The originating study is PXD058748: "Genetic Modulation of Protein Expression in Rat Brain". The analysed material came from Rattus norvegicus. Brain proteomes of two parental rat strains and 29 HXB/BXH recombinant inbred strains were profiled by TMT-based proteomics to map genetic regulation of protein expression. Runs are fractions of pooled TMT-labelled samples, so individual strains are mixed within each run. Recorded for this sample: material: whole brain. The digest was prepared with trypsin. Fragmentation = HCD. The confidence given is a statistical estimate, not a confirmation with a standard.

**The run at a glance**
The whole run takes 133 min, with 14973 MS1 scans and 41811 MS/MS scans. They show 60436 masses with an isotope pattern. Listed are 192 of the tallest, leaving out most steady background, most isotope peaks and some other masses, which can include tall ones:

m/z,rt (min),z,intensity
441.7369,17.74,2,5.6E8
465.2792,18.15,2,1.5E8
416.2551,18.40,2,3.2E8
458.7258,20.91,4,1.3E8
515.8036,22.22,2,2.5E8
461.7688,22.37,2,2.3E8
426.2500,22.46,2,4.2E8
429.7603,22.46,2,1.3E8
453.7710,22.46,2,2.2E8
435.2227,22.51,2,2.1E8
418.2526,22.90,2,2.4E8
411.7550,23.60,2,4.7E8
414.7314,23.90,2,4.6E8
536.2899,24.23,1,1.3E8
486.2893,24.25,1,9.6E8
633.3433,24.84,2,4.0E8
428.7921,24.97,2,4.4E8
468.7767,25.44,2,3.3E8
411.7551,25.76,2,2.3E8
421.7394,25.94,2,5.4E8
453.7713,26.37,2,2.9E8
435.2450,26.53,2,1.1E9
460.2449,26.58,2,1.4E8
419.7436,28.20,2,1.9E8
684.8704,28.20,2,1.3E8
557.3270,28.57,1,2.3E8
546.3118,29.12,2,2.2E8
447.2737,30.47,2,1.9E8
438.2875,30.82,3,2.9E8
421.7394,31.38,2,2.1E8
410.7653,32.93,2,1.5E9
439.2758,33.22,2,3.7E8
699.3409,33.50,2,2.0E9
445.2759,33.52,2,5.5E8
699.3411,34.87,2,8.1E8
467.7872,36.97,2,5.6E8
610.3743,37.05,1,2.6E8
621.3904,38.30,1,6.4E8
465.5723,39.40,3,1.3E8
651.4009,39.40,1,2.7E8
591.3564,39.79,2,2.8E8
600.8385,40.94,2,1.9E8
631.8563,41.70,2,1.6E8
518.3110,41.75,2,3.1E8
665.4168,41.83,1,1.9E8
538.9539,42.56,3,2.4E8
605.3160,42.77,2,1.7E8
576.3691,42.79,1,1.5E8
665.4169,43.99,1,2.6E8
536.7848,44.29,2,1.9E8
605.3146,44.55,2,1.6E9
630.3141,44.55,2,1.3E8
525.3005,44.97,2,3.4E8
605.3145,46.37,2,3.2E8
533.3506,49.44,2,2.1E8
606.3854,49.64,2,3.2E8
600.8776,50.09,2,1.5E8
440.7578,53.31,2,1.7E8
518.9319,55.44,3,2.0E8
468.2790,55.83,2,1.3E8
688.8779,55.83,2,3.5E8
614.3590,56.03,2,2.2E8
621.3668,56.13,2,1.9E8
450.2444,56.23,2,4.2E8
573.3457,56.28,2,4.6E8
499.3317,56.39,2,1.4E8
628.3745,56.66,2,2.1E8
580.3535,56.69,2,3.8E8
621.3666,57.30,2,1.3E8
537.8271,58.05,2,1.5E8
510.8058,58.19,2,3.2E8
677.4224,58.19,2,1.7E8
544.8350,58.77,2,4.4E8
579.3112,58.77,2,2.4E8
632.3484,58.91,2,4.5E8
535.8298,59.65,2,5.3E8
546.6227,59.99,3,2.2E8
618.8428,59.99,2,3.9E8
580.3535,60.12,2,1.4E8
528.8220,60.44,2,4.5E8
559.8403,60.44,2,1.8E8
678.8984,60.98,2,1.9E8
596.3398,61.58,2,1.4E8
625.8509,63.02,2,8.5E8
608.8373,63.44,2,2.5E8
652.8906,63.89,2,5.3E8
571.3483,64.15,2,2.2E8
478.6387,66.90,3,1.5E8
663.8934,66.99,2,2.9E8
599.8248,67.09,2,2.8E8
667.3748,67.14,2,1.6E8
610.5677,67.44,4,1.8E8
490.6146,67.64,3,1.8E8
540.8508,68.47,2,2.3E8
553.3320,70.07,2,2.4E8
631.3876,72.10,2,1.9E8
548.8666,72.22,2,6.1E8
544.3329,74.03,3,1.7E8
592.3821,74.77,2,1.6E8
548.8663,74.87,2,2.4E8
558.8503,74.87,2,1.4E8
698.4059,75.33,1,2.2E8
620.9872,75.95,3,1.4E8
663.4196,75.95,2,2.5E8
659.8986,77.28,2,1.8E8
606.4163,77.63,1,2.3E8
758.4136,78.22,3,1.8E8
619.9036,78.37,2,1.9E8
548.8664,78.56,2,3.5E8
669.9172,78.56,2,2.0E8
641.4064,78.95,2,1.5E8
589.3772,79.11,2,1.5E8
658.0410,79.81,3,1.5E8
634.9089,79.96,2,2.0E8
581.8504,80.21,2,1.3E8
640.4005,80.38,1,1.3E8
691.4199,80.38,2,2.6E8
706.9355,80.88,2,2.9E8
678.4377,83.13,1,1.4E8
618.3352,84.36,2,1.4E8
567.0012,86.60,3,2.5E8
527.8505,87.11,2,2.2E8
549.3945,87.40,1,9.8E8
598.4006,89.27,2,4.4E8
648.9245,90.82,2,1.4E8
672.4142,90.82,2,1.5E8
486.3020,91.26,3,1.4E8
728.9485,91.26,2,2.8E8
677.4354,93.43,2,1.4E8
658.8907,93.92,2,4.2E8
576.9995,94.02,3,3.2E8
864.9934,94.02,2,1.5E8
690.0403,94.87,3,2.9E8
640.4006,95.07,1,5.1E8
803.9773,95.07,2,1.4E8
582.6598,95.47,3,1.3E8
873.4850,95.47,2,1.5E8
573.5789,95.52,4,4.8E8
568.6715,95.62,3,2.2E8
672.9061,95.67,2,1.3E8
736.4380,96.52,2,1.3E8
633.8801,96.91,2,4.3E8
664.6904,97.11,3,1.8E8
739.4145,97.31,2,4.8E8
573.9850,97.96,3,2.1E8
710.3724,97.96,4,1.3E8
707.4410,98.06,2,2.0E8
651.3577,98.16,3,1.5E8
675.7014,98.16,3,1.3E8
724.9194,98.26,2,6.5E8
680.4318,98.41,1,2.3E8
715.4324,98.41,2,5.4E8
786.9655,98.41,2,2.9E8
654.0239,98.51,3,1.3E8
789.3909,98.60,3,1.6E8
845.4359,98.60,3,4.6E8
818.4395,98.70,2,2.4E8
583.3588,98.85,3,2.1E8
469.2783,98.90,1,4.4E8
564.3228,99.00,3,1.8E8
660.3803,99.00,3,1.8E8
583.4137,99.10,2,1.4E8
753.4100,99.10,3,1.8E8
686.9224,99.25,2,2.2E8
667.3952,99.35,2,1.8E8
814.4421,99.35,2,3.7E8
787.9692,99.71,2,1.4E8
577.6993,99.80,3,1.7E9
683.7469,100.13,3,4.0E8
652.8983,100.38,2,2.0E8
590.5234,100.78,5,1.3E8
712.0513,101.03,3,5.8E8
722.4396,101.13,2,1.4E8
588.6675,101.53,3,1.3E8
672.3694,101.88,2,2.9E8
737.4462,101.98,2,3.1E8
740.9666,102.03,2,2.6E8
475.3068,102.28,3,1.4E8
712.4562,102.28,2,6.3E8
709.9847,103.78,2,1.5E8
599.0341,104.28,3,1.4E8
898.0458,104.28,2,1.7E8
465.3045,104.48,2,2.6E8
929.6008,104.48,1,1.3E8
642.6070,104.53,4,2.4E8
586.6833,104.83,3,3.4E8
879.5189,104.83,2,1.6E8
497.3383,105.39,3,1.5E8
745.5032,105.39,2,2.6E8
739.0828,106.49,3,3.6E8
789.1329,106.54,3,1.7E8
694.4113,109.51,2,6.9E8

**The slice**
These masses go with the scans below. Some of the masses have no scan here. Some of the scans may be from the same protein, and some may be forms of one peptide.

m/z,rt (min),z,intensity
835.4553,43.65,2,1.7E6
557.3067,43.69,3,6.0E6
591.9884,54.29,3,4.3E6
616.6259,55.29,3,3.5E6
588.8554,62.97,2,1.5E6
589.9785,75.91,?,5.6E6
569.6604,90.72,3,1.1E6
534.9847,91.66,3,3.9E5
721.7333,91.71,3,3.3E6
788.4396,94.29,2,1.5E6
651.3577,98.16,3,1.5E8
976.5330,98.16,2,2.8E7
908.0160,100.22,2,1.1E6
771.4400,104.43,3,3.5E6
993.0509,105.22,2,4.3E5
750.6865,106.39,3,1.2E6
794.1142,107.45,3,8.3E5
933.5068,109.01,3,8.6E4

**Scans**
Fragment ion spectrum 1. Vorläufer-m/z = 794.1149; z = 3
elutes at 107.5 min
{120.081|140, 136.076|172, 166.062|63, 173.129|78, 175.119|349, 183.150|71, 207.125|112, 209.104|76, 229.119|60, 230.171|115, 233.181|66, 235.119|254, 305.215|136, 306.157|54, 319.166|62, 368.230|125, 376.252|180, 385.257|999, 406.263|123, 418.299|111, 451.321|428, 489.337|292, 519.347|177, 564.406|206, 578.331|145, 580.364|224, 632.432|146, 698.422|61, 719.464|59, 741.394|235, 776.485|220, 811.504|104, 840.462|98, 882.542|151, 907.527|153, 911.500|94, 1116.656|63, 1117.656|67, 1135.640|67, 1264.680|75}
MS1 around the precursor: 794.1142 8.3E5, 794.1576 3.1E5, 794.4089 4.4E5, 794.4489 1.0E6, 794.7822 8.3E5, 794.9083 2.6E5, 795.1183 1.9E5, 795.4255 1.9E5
Candidate: [TMTpro]-TLISGMIDEPHAIVVDPLR (firm, 99%)
Identified fragments:
mz,ion
175.119,y1
385.257,y3
698.422,y6
811.504,y7
882.542,y8
1116.656,y10
406.263,b1
519.347,b2
632.432,b3
719.464,b4
776.485,b5
907.527,b6
1135.640,b8
1264.680,b9
368.230,y3-NH3
207.125,int PH-CO
209.104,int HA
229.119,int ID
235.119,int PH
306.157,int PHA
305.215,intact tag
1117.656,y10 iso1

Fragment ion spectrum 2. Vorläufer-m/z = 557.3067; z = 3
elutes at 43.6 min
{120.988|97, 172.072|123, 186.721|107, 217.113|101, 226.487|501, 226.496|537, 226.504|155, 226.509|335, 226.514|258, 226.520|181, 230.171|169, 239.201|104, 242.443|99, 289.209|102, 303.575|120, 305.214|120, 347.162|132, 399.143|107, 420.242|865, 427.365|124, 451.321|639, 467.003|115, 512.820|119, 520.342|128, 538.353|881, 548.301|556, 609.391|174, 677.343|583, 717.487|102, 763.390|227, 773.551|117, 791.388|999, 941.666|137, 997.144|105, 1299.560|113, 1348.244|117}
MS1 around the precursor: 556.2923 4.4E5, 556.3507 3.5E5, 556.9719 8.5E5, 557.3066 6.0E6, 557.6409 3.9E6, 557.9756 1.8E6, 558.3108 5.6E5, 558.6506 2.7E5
Candidate: [TMTpro]-DQENVGNASK[TMTpro] (firm, 99%)
Identified fragments:
mz,ion
451.321,y1
538.353,y2
609.391,y3
420.242,b1
548.301,b2
677.343,b3
791.388,b4
520.342,y2-H2O
763.390,a4
172.072,int GN
305.214,intact tag

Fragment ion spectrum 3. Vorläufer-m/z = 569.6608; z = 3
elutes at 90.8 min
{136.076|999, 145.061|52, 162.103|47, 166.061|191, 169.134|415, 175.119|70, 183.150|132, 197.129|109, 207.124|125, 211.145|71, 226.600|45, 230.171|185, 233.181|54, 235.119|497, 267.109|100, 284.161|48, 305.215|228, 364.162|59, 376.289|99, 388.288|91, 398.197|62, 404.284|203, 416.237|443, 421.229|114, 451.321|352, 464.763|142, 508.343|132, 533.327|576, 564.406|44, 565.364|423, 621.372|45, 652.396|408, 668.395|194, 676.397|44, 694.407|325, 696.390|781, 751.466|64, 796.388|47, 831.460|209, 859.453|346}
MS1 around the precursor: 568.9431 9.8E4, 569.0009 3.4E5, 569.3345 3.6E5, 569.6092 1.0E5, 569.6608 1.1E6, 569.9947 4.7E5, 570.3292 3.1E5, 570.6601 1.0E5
Candidate: [TMTpro]-VEYYPVSGGK[TMTpro] (firm, 99%)
Identified fragments:
mz,ion
451.321,y1
508.343,y2
565.364,y3
652.396,y4
751.466,y5
404.284,b1
533.327,b2
696.390,b3
859.453,b4
376.289,a1
668.395,a3
831.460,a4
145.061,int SG
169.134,int PV-CO
197.129,int PV
284.161,int PVS
136.076,imm. Y
305.215,intact tag

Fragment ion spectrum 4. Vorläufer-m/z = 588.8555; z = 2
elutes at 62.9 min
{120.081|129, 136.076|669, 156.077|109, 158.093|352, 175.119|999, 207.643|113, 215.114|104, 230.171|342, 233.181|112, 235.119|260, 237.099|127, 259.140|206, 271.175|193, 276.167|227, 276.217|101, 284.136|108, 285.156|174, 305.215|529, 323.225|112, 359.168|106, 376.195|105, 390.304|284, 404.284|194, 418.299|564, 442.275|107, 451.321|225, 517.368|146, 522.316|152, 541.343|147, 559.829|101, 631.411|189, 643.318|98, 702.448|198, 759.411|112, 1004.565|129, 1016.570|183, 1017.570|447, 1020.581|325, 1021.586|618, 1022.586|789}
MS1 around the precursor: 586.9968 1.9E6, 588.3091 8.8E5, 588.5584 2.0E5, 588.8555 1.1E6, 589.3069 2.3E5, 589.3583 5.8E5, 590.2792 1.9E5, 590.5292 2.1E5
Candidate: [TMTpro]-LVNAVGSGR (firm, 99%)
Identified fragments:
mz,ion
175.119,y1
376.195,y4
759.411,y8
418.299,b1
517.368,b2
631.411,b3
702.448,b4
158.093,y1-NH3
215.114,y2-NH3
359.168,y4-NH3
643.318,y7-NH3
390.304,a1
285.156,int VNA
305.215,intact tag

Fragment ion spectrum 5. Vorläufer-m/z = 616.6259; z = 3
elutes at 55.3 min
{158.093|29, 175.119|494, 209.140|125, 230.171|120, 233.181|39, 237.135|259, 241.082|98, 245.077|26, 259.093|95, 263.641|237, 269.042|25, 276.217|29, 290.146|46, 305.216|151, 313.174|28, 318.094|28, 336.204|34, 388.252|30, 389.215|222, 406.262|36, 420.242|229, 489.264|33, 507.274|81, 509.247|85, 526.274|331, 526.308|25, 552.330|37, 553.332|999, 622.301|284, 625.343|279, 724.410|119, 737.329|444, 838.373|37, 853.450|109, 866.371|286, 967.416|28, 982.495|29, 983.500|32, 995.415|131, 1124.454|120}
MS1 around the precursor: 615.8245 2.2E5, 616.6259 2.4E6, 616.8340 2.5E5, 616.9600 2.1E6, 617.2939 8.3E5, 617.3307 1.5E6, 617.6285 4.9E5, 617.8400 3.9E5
Candidate: [TMTpro]-DSDDEEEVVHVDR (firm, 99%)
Identified fragments:
mz,ion
175.119,y1
290.146,y2
389.215,y3
526.274,y4
263.641,y4^2+
625.343,y5
313.174,y5^2+
724.410,y6
853.450,y7
982.495,y8
420.242,b1
507.274,b2
622.301,b3
737.329,b4
866.371,b5
995.415,b6
1124.454,b7
158.093,y1-NH3
509.247,y4-NH3
489.264,b2-H2O
838.373,a5
967.416,a6
209.140,int VH-CO
237.135,int VH
241.082,int EE-H2O
245.077,int DE
259.093,int EE
318.094,int SDD
336.204,int VVH
305.216,intact tag
983.500,y8 iso1

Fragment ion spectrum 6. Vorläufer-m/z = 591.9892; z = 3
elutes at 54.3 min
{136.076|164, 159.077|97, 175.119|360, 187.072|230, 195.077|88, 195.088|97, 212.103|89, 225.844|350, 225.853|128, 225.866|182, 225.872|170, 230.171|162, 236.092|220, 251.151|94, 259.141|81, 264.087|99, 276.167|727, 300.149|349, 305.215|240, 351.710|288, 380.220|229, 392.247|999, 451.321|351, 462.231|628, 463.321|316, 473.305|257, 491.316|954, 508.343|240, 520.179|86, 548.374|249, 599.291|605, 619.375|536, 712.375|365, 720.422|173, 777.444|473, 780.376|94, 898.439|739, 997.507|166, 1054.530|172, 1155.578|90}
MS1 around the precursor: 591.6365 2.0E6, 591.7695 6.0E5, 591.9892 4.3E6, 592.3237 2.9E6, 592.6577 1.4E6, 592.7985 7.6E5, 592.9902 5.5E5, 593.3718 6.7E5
Candidate: [TMTpro]-SVQTGVGELHGETR (firm, 99%)
Identified fragments:
mz,ion
175.119,y1
276.167,y2
462.231,y4
599.291,y5
300.149,y5^2+
712.375,y6
898.439,y8
997.507,y9
1054.530,y10
1155.578,y11
392.247,b1
491.316,b2
619.375,b3
720.422,b4
777.444,b5
259.141,y2-NH3
473.305,b2-H2O
463.321,a2
159.077,int TG
187.072,int GE
195.088,int HG
251.151,int LH
305.215,intact tag

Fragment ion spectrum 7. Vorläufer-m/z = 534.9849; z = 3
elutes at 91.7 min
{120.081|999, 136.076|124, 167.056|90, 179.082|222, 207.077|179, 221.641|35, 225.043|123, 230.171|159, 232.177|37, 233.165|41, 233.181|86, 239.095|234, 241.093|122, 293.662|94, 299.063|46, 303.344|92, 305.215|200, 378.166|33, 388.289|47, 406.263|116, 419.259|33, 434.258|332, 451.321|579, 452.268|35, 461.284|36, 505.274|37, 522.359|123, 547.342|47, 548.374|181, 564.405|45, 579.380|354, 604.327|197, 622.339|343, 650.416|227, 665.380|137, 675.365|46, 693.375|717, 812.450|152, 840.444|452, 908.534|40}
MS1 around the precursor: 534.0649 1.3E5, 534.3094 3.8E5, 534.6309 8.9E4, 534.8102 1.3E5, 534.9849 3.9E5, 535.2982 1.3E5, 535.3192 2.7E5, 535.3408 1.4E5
Candidate: [TMTpro]-ETSAFIAGAK[TMTpro] (firm, 99%)
Identified fragments:
mz,ion
451.321,y1
522.359,y2
579.380,y3
650.416,y4
434.258,b1
622.339,b3
693.375,b4
840.444,b5
604.327,b3-H2O
675.365,b4-H2O
406.263,a1
665.380,a4
812.450,a5
120.081,imm. F
305.215,intact tag

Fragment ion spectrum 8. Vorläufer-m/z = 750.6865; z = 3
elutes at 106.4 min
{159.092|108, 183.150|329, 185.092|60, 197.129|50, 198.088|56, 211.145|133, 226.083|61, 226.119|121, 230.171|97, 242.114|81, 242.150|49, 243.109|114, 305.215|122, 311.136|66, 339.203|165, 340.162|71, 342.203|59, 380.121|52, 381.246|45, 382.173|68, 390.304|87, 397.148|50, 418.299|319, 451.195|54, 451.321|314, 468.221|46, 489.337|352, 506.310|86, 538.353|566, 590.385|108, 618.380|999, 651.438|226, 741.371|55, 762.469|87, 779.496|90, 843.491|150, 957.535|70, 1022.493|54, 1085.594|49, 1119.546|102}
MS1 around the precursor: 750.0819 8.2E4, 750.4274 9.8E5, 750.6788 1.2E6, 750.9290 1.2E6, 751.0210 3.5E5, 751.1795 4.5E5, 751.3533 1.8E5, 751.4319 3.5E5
Candidate: [Acetyl]-AAGSASSLGGGSWPGSEAGDFLAR (tentative, 60%)
Identified fragments:
mz,ion
506.310,y4
1022.493,y10
1119.546,y11
185.092,b2
242.114,b3
311.136,b4-H2O
382.173,b5-H2O
159.092,imm. W

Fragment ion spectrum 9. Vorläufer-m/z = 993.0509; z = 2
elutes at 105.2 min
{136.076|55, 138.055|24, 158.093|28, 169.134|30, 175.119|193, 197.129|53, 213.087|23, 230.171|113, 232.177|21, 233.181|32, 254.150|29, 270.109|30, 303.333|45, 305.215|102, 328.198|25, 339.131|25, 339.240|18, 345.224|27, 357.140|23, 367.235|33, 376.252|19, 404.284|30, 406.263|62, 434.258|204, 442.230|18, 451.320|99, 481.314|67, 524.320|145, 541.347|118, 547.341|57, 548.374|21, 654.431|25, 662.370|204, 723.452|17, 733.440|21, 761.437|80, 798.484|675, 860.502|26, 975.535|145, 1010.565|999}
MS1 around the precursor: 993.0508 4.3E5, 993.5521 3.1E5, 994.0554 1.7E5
Candidate: [TMTpro]-ELDVVDPDGSIPVGLR (firm, 99%)
Identified fragments:
mz,ion
175.119,y1
345.224,y3
541.347,y5
654.431,y6
798.484,y8
1010.565,y10
434.258,b1
547.341,b2
662.370,b3
761.437,b4
860.502,b5
975.535,b6
158.093,y1-NH3
328.198,y3-NH3
524.320,y5-NH3
723.452,y7-H2O
406.263,a1
733.440,a4
169.134,int PV-CO
197.129,int PV
213.087,int DP
254.150,int PVG
270.109,int PDG
357.140,int PDGS
367.235,int IPVG
305.215,intact tag

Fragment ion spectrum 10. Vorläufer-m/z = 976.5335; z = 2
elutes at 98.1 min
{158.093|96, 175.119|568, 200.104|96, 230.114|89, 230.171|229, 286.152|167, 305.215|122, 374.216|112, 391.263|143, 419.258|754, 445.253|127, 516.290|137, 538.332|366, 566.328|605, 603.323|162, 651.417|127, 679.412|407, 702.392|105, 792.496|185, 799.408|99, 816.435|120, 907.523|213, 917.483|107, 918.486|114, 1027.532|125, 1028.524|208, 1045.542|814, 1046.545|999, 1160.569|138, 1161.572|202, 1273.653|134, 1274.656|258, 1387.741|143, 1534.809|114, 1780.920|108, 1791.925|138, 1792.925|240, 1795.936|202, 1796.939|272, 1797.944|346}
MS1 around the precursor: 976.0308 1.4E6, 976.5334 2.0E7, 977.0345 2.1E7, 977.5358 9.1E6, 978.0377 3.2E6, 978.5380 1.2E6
Candidate: [TMTpro]-NFILDQTNVSAAAQR (firm, 99%)
Identified fragments:
mz,ion
175.119,y1
374.216,y3
445.253,y4
516.290,y5
603.323,y6
702.392,y7
816.435,y8
917.483,y9
1045.542,y10
1160.569,y11
1273.653,y12
419.258,b1
566.328,b2
679.412,b3
792.496,b4
907.523,b5
158.093,y1-NH3
286.152,y2-NH3
799.408,y8-NH3
1027.532,y10-H2O
1028.524,y10-NH3
391.263,a1
538.332,a2
651.417,a3
200.104,int AQ
230.114,int QT
305.215,intact tag
918.486,y9 iso1
1046.545,y10 iso1

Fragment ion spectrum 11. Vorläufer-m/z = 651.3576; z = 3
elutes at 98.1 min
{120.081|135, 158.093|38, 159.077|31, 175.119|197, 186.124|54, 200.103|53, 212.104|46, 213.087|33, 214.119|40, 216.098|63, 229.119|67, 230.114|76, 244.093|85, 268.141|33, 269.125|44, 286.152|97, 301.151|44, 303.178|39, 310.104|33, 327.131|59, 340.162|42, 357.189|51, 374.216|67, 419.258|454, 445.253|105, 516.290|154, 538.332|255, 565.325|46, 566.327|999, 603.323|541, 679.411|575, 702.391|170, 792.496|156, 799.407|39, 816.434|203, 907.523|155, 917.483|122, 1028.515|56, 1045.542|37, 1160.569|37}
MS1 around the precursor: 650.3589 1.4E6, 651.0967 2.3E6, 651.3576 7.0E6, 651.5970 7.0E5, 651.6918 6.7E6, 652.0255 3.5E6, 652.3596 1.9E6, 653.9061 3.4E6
The same neutral mass as scan 10, at another charge and at about the same time. Recurring here: that scan's y4, y5, y6, y7, y8, y9, y10 and y11.
Candidate: [TMTpro]-NFILDQTNVSAAAQR (firm, 99%)
Identified fragments:
mz,ion
175.119,y1
303.178,y2
374.216,y3
445.253,y4
516.290,y5
603.323,y6
702.391,y7
816.434,y8
917.483,y9
1045.542,y10
1160.569,y11
419.258,b1
566.327,b2
679.411,b3
792.496,b4
907.523,b5
158.093,y1-NH3
286.152,y2-NH3
357.189,y3-NH3
799.407,y8-NH3
1028.515,y10-NH3
538.332,a2
159.077,int SA
186.124,int NV-CO
200.103,int AQ
212.104,int QT-H2O
214.119,int NV
216.098,int TN
229.119,int LD
230.114,int QT
244.093,int DQ
301.151,int NVS
120.081,imm. F

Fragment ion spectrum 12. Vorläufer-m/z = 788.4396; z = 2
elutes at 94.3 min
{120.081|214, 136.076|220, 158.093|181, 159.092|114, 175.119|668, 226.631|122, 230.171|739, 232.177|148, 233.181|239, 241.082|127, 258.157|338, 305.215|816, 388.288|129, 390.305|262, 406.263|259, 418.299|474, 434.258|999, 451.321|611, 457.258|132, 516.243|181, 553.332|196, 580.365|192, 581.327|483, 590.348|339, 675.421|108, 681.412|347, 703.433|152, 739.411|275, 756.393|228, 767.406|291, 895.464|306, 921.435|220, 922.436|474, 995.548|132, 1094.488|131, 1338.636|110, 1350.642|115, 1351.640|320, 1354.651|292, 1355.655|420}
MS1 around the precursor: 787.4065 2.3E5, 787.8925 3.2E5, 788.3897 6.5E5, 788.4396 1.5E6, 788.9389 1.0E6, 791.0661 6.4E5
Candidate: [TMTpro]-EFWQTEK[TMTpro] (firm, 98%)
Identified fragments:
mz,ion
451.321,y1
580.365,y2
681.412,y3
995.548,y5
434.258,b1
581.327,b2
767.406,b3
895.464,b4
406.263,a1
553.332,a2
739.411,a3
120.081,imm. F
159.092,imm. W
305.215,intact tag

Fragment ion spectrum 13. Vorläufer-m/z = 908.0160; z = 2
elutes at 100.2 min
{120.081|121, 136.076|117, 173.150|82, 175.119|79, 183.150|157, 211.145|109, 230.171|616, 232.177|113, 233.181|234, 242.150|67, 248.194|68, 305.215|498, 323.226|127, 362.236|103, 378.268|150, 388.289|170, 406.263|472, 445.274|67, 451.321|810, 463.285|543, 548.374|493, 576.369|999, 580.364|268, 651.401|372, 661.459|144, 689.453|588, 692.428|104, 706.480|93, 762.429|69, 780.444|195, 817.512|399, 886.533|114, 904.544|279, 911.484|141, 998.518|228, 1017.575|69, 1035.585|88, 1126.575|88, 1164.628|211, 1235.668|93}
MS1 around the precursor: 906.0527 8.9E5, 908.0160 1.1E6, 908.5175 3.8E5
Candidate: [TMTpro]-TGLLQSMEAEK[TMTpro] (firm, 99%)
Identified fragments:
mz,ion
451.321,y1
580.364,y2
651.401,y3
780.444,y4
911.484,y5
998.518,y6
1126.575,y7
406.263,b1
463.285,b2
576.369,b3
689.453,b4
817.512,b5
904.544,b6
1035.585,b7
1164.628,b8
1235.668,b9
762.429,y4-H2O
445.274,b2-H2O
886.533,b6-H2O
1017.575,b7-H2O
378.268,a1
548.374,a3
661.459,a4
242.150,int LQ
305.215,intact tag

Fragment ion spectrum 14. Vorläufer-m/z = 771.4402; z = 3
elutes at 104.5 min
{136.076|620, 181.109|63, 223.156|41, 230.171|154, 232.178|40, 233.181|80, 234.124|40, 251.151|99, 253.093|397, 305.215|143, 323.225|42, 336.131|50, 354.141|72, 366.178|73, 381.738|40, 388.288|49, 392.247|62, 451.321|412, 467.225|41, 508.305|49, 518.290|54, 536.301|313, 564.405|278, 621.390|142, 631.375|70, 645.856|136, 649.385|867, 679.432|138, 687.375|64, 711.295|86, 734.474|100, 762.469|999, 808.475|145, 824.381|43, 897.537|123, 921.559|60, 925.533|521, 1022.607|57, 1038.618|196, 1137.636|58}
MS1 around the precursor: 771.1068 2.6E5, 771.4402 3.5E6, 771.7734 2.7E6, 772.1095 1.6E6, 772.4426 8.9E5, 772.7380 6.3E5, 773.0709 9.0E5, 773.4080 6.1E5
Candidate: [TMTpro]-SGSLLYLHDTLEDIK[TMTpro] (firm, 99%)
Identified fragments:
mz,ion
451.321,y1
564.405,y2
679.432,y3
808.475,y4
921.559,y5
1022.607,y6
1137.636,y7
392.247,b1
536.301,b3
649.385,b4
762.469,b5
925.533,b6
1038.618,b7
645.856,b9^2+
518.290,b3-H2O
631.375,b4-H2O
687.375,b10-H2O^2+
508.305,a3
621.390,a4
734.474,a5
897.537,a6
223.156,int LH-CO
251.151,int LH
253.093,int HD
336.131,int HDT-H2O
354.141,int HDT
366.178,int LHD
467.225,int LHDT
136.076,imm. Y
305.215,intact tag

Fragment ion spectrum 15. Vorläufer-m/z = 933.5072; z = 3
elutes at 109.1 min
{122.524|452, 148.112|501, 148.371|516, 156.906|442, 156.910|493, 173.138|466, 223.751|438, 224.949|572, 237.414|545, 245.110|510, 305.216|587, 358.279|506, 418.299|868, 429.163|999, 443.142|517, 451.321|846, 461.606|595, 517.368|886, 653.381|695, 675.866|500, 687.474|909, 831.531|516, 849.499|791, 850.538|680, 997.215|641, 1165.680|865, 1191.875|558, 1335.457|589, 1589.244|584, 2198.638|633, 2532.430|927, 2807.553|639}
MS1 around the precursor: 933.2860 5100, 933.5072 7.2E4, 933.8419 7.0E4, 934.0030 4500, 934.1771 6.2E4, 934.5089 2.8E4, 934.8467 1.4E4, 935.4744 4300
Candidate: [TMTpro]-LVLGYLSDPSEDIQDPVSDK[TMTpro] (good, 90%)
Identified fragments:
mz,ion
451.321,y1
653.381,y3
849.499,y5
418.299,b1
517.368,b2
687.474,b4
850.538,b5
1165.680,b8
429.163,int DPSE
305.216,intact tag

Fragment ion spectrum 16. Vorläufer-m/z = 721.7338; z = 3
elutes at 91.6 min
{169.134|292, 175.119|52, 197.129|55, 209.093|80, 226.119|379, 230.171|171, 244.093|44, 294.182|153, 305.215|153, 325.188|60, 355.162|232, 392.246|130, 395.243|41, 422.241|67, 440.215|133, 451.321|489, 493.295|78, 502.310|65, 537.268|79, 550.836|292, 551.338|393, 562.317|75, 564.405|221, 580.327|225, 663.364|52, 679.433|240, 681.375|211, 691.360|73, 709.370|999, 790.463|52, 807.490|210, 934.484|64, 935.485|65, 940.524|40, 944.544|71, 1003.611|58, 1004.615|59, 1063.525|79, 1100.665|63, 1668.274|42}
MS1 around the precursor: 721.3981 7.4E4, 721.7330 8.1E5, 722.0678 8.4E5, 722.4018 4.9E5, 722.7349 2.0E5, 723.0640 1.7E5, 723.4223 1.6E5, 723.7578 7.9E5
Candidate: [TMTpro]-STSEPQEPPVQDLK[TMTpro] (firm, 99%)
Identified fragments:
mz,ion
451.321,y1
564.405,y2
679.433,y3
807.490,y4
1003.611,y6
502.310,y6^2+
1100.665,y7
550.836,y7^2+
392.246,b1
493.295,b2
580.327,b3
709.370,b4
934.484,b6
1063.525,b7
790.463,y4-NH3
395.243,y4-H2O^2+
562.317,b3-H2O
691.360,b4-H2O
681.375,a4
169.134,int PV-CO
197.129,int PV
226.119,int PQ
244.093,int QD
294.182,int PPV
325.188,int PVQ
355.162,int EPQ
422.241,int PPVQ
440.215,int PVQD
537.268,int PPVQD
305.215,intact tag
551.338,y7^2+ iso1
935.485,b6 iso1
1004.615,y6 iso1

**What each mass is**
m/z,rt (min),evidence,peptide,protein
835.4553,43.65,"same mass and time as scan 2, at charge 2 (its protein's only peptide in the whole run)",[TMTpro]-DQENVGNASK[TMTpro],Itsn2 (rests on one peptide)
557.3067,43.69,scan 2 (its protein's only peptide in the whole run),[TMTpro]-DQENVGNASK[TMTpro],Itsn2 (rests on one peptide)
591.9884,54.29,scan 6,[TMTpro]-SVQTGVGELHGETR,Pld1
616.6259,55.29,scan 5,[TMTpro]-DSDDEEEVVHVDR,Stx1b
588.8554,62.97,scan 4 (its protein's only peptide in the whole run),[TMTpro]-LVNAVGSGR,Scg2 (rests on one peptide)
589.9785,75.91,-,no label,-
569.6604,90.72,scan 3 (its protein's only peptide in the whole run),[TMTpro]-VEYYPVSGGK[TMTpro],Col12a1 (rests on one peptide)
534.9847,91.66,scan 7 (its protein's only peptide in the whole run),[TMTpro]-ETSAFIAGAK[TMTpro],Ascc3 (rests on one peptide)
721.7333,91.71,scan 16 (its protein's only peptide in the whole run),[TMTpro]-STSEPQEPPVQDLK[TMTpro],Bcar1 (rests on one peptide)
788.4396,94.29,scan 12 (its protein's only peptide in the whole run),[TMTpro]-EFWQTEK[TMTpro],Micu1 (rests on one peptide)
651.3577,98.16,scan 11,[TMTpro]-NFILDQTNVSAAAQR,Hnrnpu
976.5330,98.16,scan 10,[TMTpro]-NFILDQTNVSAAAQR,Hnrnpu
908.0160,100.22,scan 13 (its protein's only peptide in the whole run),[TMTpro]-TGLLQSMEAEK[TMTpro],Calcoco1 (rests on one peptide)
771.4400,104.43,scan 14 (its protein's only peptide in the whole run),[TMTpro]-SGSLLYLHDTLEDIK[TMTpro],Vcpip1 (rests on one peptide)
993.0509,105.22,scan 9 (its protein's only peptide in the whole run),[TMTpro]-ELDVVDPDGSIPVGLR,Lmod1 (rests on one peptide)
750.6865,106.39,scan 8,[Acetyl]-AAGSASSLGGGSWPGSEAGDFLAR (uncertain),"F8a1, if the peptide is right"
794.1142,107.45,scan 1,[TMTpro]-TLISGMIDEPHAIVVDPLR,Lrp1
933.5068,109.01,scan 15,[TMTpro]-LVLGYLSDPSEDIQDPVSDK[TMTpro],Pld1

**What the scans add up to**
- Scans 6 and 15: 2 peptides of Phospholipase D1 (Pld1, P70496). These scans cover residues 629-642 and 962-981 of its 1074 residues.